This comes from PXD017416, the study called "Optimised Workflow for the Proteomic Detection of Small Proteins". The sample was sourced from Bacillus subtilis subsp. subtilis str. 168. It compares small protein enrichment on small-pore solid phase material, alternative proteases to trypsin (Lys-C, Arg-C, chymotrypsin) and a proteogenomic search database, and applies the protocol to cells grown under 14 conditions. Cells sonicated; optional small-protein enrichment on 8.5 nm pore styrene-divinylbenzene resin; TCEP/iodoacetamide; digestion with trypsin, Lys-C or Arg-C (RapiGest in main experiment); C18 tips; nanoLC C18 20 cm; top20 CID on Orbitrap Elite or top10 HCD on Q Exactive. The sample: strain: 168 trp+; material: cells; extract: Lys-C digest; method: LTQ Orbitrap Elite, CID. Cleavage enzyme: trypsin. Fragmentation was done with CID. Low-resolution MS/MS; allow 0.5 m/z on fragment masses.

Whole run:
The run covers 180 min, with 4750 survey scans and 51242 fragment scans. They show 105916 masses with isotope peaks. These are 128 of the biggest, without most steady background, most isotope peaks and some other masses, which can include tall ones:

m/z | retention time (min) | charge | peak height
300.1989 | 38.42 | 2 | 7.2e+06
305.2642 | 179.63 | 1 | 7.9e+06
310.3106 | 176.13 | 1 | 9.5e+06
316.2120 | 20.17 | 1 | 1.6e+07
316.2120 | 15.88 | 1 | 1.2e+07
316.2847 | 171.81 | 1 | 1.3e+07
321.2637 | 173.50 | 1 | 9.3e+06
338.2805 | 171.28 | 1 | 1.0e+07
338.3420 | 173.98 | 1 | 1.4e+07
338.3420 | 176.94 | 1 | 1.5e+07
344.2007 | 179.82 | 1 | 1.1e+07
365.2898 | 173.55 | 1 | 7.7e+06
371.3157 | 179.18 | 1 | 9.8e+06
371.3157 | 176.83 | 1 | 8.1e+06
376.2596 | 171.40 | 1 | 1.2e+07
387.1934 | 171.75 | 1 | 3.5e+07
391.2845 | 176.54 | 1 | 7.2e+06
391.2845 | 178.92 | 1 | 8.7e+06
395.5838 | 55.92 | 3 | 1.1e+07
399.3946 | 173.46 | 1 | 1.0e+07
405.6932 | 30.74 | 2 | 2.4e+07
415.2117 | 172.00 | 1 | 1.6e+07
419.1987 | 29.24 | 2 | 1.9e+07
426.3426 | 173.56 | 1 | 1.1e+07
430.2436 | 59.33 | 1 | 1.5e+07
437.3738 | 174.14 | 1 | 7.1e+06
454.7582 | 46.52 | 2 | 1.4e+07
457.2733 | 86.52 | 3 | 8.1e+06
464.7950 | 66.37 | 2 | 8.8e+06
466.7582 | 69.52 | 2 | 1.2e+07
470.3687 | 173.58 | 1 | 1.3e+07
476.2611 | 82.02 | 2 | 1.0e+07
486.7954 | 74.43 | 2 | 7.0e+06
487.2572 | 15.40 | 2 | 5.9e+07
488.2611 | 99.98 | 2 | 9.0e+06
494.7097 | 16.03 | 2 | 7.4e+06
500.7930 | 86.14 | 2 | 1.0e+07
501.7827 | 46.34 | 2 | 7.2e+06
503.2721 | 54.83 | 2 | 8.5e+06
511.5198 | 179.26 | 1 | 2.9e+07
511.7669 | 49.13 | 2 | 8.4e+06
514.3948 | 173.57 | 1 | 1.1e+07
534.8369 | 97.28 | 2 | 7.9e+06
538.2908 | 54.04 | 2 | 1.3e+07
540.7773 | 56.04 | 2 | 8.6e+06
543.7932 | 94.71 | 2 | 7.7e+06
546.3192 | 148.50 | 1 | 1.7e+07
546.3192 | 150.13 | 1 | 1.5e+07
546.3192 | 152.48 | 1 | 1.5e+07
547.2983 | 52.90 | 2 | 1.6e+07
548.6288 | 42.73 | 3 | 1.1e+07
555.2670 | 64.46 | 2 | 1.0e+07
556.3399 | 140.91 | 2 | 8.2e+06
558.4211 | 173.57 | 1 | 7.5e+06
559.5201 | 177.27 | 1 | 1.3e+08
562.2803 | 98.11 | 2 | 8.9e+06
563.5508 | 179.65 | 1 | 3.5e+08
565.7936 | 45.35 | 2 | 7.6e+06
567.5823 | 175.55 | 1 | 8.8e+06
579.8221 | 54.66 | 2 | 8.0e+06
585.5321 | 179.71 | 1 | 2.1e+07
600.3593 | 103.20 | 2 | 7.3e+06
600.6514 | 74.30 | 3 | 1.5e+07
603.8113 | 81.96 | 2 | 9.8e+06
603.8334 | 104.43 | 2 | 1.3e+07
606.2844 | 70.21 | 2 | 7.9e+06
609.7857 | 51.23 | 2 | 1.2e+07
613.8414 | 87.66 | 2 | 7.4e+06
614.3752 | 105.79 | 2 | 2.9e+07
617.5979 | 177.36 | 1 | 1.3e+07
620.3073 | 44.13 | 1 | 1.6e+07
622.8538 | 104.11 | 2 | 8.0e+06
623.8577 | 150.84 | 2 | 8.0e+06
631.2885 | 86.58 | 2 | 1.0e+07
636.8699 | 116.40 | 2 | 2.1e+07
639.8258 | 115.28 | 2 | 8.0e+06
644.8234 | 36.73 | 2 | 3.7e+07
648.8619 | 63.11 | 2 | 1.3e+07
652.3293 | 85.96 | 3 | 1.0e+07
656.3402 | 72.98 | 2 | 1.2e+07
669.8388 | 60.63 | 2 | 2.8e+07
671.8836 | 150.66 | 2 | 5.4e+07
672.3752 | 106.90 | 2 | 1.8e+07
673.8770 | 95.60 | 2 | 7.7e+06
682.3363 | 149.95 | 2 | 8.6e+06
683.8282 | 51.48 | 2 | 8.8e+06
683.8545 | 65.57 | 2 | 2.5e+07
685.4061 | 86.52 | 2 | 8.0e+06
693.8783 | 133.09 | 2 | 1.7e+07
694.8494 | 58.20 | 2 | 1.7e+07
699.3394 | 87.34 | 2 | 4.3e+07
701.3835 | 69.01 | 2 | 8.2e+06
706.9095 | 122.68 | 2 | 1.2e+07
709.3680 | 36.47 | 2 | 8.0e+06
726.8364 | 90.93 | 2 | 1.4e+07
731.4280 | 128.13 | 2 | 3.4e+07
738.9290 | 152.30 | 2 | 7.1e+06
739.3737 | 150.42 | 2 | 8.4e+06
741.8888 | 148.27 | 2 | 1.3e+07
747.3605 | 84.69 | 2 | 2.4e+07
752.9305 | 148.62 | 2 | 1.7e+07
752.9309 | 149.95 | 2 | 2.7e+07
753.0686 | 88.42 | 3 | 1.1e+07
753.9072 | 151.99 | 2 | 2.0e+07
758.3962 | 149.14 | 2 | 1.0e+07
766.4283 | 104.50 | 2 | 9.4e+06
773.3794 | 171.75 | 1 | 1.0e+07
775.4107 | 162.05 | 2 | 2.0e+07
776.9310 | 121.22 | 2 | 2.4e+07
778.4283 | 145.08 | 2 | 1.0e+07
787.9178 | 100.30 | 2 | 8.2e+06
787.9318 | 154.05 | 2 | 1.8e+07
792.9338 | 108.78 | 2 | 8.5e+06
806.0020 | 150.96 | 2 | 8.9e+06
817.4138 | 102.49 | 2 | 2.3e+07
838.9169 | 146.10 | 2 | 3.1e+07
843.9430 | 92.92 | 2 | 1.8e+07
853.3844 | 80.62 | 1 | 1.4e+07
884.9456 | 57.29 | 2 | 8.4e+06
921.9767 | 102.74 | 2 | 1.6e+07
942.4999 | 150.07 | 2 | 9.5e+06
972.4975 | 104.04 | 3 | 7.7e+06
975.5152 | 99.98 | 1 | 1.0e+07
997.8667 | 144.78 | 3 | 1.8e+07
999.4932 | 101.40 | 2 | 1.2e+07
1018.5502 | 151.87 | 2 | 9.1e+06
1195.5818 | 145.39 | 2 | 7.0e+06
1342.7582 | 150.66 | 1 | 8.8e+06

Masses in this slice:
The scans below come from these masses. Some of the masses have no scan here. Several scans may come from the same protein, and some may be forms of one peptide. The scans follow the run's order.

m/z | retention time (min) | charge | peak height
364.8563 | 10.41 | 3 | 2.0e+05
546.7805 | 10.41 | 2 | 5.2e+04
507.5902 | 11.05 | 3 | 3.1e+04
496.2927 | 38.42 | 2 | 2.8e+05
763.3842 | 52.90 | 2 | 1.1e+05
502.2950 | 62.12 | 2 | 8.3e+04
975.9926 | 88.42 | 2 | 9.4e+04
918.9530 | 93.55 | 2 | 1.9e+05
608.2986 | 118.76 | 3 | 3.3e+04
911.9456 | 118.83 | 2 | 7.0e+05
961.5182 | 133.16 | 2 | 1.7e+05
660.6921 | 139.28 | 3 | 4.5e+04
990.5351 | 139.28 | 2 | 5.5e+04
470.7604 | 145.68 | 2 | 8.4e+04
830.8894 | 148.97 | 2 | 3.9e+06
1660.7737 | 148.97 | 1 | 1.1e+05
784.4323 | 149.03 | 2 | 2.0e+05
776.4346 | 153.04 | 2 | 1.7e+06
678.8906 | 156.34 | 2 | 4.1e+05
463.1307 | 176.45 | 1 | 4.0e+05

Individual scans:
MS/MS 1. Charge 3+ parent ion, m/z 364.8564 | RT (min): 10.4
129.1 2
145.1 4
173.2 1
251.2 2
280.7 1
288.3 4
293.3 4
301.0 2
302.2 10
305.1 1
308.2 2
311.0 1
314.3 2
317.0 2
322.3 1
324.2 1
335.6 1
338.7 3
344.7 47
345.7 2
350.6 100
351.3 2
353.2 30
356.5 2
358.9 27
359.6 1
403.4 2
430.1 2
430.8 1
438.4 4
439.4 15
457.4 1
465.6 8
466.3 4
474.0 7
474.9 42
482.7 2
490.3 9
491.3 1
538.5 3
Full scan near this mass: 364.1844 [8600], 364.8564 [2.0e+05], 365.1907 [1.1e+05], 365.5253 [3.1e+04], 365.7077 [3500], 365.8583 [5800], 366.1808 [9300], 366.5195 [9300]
Interpretation: [Carbamyl]-TAHLHSANAK, 85%; alternatively something unlisted, 15%
Peak labels:
b1 145.1
b5²⁺ 302.2
b3 353.2
parent-H2O³⁺ 358.9
y8²⁺ 439.4
b9²⁺ 474.0
y9²⁺ 474.9
y5 490.3
y5+i 491.3

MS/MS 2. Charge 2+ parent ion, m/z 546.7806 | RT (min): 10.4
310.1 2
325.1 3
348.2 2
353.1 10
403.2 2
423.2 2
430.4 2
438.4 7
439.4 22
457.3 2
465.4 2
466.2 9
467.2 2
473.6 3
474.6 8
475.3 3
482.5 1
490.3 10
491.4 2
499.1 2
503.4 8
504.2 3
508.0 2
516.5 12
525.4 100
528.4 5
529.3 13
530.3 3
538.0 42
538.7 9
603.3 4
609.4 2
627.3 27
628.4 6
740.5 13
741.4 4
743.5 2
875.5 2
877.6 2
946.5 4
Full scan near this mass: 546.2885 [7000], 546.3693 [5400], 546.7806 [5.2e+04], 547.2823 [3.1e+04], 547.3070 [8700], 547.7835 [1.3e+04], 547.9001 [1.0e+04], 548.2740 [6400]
Same neutral mass as scan 1, at another charge and at about the same time. Shared peaks include that scan's b3, y5, y8²⁺ and y9²⁺.
Interpretation: [Carbamyl]-TAHLHSANAK, 85%; alternatively something unlisted, 15%
Peak labels:
a3 325.1
b3 353.1
y4 403.2
y8²⁺ 439.4
b4 466.2
b4+i 467.2
y9²⁺ 474.6
y5 490.3
y5+i 491.4
parent-H2O²⁺ 538.0
parent-NH3²⁺ 538.7
b5 603.3
y6 627.3
y6+i 628.4
y7 740.5
y7+i 741.4
b9 946.5

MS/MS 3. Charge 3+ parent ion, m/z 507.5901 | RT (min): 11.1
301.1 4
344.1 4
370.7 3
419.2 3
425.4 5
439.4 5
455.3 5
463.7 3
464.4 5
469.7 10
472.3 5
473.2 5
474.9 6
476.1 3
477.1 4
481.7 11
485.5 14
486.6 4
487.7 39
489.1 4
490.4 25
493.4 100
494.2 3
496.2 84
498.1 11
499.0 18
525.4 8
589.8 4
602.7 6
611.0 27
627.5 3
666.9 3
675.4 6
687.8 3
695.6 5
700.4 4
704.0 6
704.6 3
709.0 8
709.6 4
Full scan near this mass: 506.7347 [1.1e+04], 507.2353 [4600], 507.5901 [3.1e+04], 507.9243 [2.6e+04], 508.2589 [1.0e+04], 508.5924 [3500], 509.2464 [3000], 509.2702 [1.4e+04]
Interpretation: NGEK[Carbamyl]TAHLHSANAK, 85%; alternatively something unlisted, 15%
Peak labels:
b3 301.1
y13³⁺ 469.7
y9²⁺ 474.9
y5 490.4
y10²⁺ 525.4
y11²⁺ 611.0
y12²⁺ 675.4
y13²⁺ 704.0

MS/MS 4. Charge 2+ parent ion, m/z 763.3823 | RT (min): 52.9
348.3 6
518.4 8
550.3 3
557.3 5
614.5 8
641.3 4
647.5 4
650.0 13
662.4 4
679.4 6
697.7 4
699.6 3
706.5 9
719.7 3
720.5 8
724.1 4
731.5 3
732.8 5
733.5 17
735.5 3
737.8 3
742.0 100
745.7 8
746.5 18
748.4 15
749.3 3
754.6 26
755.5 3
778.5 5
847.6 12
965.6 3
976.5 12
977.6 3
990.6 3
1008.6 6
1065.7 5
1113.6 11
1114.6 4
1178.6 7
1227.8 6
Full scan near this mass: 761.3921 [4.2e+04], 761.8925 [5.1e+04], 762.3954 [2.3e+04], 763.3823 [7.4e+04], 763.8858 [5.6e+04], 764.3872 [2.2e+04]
Interpretation: [Carbamyl]-AIANHEVTEGINSK, 85%; alternatively something unlisted, 15%
Peak labels:
y3 348.3
y5 518.4
b5 550.3
y10²⁺ 557.3
y11²⁺ 614.5
y6 647.5
y12²⁺ 650.0
b6-NH3 662.4
b6 679.4
y13²⁺ 706.5
y7-NH3 731.5
y7 748.4
y7+i 749.3
parent-H2O²⁺ 754.6
b7 778.5
y8 847.6
y9 976.5
y9+i 977.6
b9-H2O 990.6
b9 1008.6
b10 1065.7
y10 1113.6
y10+i 1114.6
b11 1178.6
y11 1227.8

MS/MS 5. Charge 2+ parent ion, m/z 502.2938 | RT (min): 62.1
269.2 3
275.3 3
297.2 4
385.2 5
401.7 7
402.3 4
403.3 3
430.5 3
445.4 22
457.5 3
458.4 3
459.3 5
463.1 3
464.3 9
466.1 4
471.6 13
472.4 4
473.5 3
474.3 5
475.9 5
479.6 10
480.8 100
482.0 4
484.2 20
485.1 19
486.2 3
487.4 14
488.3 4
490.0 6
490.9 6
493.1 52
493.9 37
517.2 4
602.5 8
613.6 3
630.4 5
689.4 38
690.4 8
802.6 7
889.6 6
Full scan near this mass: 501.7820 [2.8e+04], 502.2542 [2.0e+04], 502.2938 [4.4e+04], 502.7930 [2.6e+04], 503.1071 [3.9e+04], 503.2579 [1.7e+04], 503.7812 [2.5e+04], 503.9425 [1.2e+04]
Interpretation: [Carbamyl]-ASISDIVKK, 85%; alternatively something unlisted, 15%
Peak labels:
y2 275.3
b3-H2O 297.2
b4 402.3
y8²⁺ 445.4
y4 487.4
y4+i 488.3
parent-H2O²⁺ 493.1
b5 517.2
y5 602.5
b6 630.4
y6 689.4
y6+i 690.4
y7 802.6
y8 889.6

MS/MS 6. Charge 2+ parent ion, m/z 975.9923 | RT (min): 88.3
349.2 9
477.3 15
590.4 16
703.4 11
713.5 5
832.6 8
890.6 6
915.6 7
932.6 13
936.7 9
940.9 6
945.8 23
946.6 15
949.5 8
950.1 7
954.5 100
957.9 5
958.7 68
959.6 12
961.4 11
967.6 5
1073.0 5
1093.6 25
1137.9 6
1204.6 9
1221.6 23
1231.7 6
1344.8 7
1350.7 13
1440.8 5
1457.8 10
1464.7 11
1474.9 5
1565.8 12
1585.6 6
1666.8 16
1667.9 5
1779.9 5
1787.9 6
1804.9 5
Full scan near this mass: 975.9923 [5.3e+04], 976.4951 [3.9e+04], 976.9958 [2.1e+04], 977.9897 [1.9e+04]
Interpretation: [Carbamyl]-KITTNEQFNELIQSDK, 85%; alternatively something unlisted, 15%
Peak labels:
y3 349.2
y4 477.3
y5 590.4
y6 703.4
b6-NH3 713.5
y7 832.6
y15²⁺ 890.6
y8 946.6
y9 1093.6
y10-NH3 1204.6
y10 1221.6
b10-NH3 1231.7
b11-NH3 1344.8
y11 1350.7
b12-NH3 1457.8
y12 1464.7
b12 1474.9
y13 1565.8
y14 1666.8
y14+i 1667.9
y15 1779.9
b15-NH3 1787.9
b15 1804.9

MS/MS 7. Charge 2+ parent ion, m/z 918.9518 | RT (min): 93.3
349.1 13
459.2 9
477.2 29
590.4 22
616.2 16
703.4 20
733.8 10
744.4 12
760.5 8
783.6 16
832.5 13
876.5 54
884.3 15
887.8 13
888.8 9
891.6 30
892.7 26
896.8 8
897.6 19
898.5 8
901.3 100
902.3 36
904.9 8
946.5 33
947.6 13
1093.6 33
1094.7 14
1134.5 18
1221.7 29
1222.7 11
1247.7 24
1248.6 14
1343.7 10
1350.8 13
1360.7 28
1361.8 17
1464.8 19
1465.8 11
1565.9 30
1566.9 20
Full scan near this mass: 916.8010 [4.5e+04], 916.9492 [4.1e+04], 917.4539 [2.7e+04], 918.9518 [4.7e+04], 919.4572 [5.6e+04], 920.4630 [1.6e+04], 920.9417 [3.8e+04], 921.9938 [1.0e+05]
Compared with scan 6, the neutral mass is about 114.08 Da lighter. Shared peaks include that scan's y6, y7, y8, y9, y10, y11, y12 and y13. Moved by the same mass: that scan's b12 to 1360.7 (b11 here).
Interpretation: [Carbamidomethyl]-ITTNEQFNELIQSDK, 70%; alternatively something unlisted, 30%
Peak labels:
y3 349.1
y4-H2O or a4 459.2
y4 477.2
y5 590.4
b5 616.2
y6 703.4
b6 744.4
y13²⁺ 783.6
y7 832.5
b7 891.6
y8 946.5
y8+i 947.6
y9 1093.6
y9+i 1094.7
b9 1134.5
y10 1221.7
y10+i 1222.7
b10 1247.7
b10+i 1248.6
b11-NH3 1343.7
y11 1350.8
b11 1360.7
b11+i 1361.8
y12 1464.8
y12+i 1465.8
y13 1565.9
y13+i 1566.9

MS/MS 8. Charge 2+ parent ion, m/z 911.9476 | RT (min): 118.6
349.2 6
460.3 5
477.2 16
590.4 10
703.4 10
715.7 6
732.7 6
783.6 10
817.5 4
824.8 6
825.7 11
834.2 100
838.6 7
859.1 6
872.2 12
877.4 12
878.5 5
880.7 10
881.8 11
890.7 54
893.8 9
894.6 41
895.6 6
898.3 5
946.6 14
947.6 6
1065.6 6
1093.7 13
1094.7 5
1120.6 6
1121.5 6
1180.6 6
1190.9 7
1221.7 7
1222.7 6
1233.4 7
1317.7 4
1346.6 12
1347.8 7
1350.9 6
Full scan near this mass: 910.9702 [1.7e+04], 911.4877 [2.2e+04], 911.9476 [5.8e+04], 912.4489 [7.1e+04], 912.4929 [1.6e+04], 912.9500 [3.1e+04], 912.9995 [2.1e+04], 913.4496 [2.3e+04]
Compared with scan 6, the neutral mass is about 128.09 Da lighter. Shared peaks include that scan's y3, y4, y5, y6, y8, y9 and y10. Moved by the same mass: scan 6's b12 to 1346.6 (b11 here).
Interpretation: [Carbamyl]-ITTNEQFNELIQSDK, 85%; alternatively something unlisted, 15%
Peak labels:
y3 349.2
y4-NH3 460.3
y4 477.2
y5 590.4
y6 703.4
y13²⁺ 783.6
y14²⁺ 834.2
b7 877.4
b7+i 878.5
y8 946.6
y8+i 947.6
y9 1093.7
y9+i 1094.7
b9 1120.6
y10 1221.7
y10+i 1222.7
b10 1233.4
b11 1346.6
b11+i 1347.8

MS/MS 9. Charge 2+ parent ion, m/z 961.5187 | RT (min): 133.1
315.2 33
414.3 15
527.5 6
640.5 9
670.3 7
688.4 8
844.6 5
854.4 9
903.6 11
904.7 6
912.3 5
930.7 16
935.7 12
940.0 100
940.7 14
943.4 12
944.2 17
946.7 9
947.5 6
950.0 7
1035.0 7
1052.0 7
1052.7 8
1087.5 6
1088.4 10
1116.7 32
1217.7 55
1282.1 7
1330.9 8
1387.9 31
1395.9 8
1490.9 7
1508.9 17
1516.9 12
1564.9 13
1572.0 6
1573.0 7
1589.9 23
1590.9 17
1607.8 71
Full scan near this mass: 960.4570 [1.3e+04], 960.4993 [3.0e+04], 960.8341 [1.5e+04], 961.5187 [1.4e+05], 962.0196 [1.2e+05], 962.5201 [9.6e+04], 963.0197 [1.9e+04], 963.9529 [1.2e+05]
Interpretation: FSK[Carbamyl]EGLTFDDVLLVPAK, 80%; alternatively [Carbamyl]-FSKEGLTFDDVLLVPAK, 10%
Peak labels for the leading candidate:
y3 315.2
y4 414.3
y5 527.5
y6 640.5
b6-NH3 688.4
y15²⁺ 844.6
y8 854.4
y10 1116.7
y11 1217.7
y12 1330.9
y13 1387.9
b12 1395.9
b13-H2O 1490.9
b13 1508.9
y14 1516.9
b14-H2O 1589.9
b14-H2O+i 1590.9
b14 1607.8

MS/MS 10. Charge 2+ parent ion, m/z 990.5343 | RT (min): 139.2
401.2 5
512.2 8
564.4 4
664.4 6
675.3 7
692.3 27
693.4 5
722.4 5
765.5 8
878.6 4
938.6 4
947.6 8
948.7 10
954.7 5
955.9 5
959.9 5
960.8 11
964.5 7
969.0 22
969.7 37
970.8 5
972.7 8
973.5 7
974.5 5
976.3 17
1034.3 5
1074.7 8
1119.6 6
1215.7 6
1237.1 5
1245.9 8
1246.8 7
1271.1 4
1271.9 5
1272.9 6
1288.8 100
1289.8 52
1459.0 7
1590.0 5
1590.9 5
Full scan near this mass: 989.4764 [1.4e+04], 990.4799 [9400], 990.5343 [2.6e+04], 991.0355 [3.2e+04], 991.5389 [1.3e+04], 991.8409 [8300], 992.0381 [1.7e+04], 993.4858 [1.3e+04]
Interpretation: YQVMGIPSLLIFK[Carbamyl]NGEK, 25%; alternatively YQVMGIPSLLIFKNGEK[Carbamyl], 10%; alternatively something unlisted, 65%
Peak labels for the leading candidate:
a6 664.4
b6-NH3 675.3
b6 692.3
b6+i 693.4
y6 765.5
y7 878.6
b9-NH3 972.7
a10 1074.7
b11 1215.7
y11-NH3 1271.9
y11 1288.8
y11+i 1289.8
y13 1459.0
y14 1590.0
y14+i 1590.9

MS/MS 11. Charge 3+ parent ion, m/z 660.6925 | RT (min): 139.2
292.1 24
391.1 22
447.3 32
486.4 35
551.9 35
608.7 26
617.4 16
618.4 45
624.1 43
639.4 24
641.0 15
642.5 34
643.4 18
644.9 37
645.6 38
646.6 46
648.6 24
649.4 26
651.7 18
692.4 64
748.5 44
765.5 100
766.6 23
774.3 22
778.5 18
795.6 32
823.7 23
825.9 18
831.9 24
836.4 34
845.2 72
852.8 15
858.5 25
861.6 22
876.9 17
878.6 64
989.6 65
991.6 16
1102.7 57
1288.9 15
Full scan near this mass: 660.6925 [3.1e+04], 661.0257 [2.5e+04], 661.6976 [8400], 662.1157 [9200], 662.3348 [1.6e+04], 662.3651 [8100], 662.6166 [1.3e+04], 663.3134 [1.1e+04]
Interpretation: YQVMGIPSLLIFK[Carbamyl]NGEK, 90%
Peak labels:
b2 292.1
b3 391.1
y4 447.3
b9-H2O²⁺ 486.4
b10²⁺ 551.9
b11²⁺ 608.7
y5 618.4
y11²⁺ 644.9
b6 692.4
y6 765.5
y6+i 766.6
y14²⁺ 795.6
y15²⁺ 845.2
b15²⁺ 852.8
b8-H2O 858.5
y7-NH3 861.6
y7 878.6
b9 989.6
y8 991.6
b10 1102.7
y11 1288.9

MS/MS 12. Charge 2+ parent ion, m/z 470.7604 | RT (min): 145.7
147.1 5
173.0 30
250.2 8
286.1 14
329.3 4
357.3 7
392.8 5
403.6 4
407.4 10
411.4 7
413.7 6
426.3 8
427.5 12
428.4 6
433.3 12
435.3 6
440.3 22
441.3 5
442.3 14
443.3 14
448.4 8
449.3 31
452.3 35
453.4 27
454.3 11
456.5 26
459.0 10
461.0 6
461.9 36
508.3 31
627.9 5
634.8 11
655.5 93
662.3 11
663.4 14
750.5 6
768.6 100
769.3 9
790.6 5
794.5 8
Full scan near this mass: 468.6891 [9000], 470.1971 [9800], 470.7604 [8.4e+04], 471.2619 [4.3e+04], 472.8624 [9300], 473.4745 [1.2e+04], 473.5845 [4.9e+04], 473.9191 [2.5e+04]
Interpretation: [Carbamyl]-EIFTFLK, 90%
Peak labels:
y1 147.1
b1 173.0
b2 286.1
y3 407.4
b3 433.3
parent-H2O²⁺ 461.9
y4 508.3
y5 655.5
b5-H2O 663.4
y6-H2O 750.5
y6 768.6
b6 794.5

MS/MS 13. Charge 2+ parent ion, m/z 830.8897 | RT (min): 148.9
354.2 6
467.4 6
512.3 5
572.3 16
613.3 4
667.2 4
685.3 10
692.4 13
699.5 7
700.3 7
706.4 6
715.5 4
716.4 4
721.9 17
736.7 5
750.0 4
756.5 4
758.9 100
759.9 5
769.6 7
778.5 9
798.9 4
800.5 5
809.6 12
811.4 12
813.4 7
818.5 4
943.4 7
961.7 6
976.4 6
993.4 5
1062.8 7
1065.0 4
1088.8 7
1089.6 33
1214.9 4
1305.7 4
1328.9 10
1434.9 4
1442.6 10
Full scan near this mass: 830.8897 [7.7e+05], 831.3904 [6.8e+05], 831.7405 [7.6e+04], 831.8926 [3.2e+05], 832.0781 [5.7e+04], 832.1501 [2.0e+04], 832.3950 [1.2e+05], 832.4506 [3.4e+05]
Interpretation: [Carbamyl]-TPEEVTEFLSEHIS, 90%
Peak labels:
y4-H2O 467.4
y5 572.3
y6 685.3
b6 700.3
b12²⁺ 721.9
y13-H2O²⁺ 750.0
y13²⁺ 758.9
b13²⁺ 778.5
b7-H2O 811.4
y8-H2O 943.4
b8 976.4
b9 1089.6
b11 1305.7
b12 1442.6

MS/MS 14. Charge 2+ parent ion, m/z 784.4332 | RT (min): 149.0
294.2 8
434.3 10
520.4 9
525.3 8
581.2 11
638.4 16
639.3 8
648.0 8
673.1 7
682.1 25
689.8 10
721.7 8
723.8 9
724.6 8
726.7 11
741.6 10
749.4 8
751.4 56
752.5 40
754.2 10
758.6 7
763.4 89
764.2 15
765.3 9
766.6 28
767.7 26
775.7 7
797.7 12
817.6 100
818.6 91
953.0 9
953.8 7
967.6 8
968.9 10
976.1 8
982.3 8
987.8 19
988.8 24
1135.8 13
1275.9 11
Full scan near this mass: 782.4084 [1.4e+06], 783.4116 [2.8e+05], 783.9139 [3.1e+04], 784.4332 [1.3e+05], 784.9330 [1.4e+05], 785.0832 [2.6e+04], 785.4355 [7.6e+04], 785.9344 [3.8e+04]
Interpretation: [Carbamyl]-YQVM[Oxidation]GIPSLLIFK, 90%
Peak labels:
y2 294.2
b3 434.3
y4 520.4
b4 581.2
b5 638.4
b5+i 639.3
b6 751.4
parent-H2O²⁺ 775.7
y7 817.6
y9 987.8

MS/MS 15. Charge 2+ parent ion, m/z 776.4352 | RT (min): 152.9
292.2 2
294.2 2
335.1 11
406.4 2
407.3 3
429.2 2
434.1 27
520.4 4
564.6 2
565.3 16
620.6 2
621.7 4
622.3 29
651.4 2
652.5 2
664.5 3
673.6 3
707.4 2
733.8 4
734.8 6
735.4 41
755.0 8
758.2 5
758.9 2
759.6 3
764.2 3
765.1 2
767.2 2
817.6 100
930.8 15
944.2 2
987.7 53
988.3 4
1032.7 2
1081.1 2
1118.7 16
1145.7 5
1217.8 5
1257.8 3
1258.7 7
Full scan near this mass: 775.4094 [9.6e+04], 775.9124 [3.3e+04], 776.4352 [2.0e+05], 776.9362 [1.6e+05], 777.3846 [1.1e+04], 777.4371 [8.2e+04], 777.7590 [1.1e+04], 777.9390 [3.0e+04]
Against scan 14, the neutral mass is about 16.00 Da lighter. Shared peaks include that scan's b3, y2, y4, y7 and y9. Moved by the same mass: scan 14's b4 to 565.3, b5 to 622.3, b6 to 735.4.
Interpretation: [Carbamyl]-YQVMGIPSLLIFK, 90%
Peak labels:
y2 294.2
b2 335.1
y3 407.3
b3 434.1
y4 520.4
b4 565.3
b5 622.3
y12-H2O²⁺ 664.5
y12²⁺ 673.6
a6 707.4
b6 735.4
y7 817.6
y8 930.8
y9 987.7
y10 1118.7
b10 1145.7
y11 1217.8
b11 1258.7

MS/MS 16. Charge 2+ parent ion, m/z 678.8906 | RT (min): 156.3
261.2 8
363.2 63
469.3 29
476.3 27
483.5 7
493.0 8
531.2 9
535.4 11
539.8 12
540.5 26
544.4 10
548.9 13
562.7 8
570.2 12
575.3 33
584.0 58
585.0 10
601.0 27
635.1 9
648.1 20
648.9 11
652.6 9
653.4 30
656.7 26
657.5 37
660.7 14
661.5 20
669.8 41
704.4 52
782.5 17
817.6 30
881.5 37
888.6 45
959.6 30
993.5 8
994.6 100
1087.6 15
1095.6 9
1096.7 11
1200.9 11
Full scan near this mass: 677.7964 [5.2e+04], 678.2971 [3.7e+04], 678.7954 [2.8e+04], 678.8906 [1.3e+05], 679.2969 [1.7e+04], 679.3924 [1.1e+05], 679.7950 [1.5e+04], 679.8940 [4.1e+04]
Interpretation: [Carbamyl]-ILQAAIEVISEK, 90%
Peak labels:
y3 363.2
b4 469.3
y4 476.3
y10-H2O²⁺ 535.4
b5 540.5
y10²⁺ 544.4
y5 575.3
y11²⁺ 601.0
b6 653.4
parent-H2O²⁺ 669.8
y6 704.4
b7 782.5
y7 817.6
b8 881.5
y8 888.6
y9 959.6
b9 994.6
y10 1087.6

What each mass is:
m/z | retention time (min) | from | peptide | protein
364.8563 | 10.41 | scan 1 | [Carbamyl]-TAHLHSANAK | ydbP
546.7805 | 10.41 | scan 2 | [Carbamyl]-TAHLHSANAK | ydbP
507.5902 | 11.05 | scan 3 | NGEK[Carbamyl]TAHLHSANAK | ydbP
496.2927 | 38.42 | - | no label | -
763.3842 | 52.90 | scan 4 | [Carbamyl]-AIANHEVTEGINSK | yvdT
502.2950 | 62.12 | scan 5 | [Carbamyl]-ASISDIVKK | yvdT
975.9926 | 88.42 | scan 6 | [Carbamyl]-KITTNEQFNELIQSDK | ydbP
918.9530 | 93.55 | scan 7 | [Carbamidomethyl]-ITTNEQFNELIQSDK (uncertain) | ydbP, if the peptide is right
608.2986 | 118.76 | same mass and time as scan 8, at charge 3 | [Carbamyl]-ITTNEQFNELIQSDK | ydbP
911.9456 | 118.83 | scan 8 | [Carbamyl]-ITTNEQFNELIQSDK | ydbP
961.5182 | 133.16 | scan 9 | FSK[Carbamyl]EGLTFDDVLLVPAK (site uncertain) | guaB
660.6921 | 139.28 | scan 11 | YQVMGIPSLLIFK[Carbamyl]NGEK | ydbP
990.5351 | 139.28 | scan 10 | YQVMGIPSLLIFK[Carbamyl]NGEK (only a guess) | ydbP, if the peptide is right
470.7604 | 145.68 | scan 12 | [Carbamyl]-EIFTFLK | yvdT
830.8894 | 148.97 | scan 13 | [Carbamyl]-TPEEVTEFLSEHIS | ydbP
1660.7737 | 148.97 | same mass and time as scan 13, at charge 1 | [Carbamyl]-TPEEVTEFLSEHIS | ydbP
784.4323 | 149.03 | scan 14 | [Carbamyl]-YQVM[Oxidation]GIPSLLIFK | ydbP
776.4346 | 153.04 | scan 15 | [Carbamyl]-YQVMGIPSLLIFK | ydbP
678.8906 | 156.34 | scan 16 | [Carbamyl]-ILQAAIEVISEK | yvdT
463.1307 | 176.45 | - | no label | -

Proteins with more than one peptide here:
- Scans 1, 2, 3, 6, 8, 11, 13, 14 and 15: 7 peptides of Thioredoxin-like protein YdbP (ydbP, P96611). These scans cover residues 3-18 and 66-106 of its 106 residues. Scans 7 and 10 may belong here too.
- Scans 4, 5, 12 and 16: 4 peptides of Uncharacterized HTH-type transcriptional regulator YvdT (yvdT, O07001). These scans cover residues 12-23, 28-36, 136-149 and 182-188 of its 194 residues.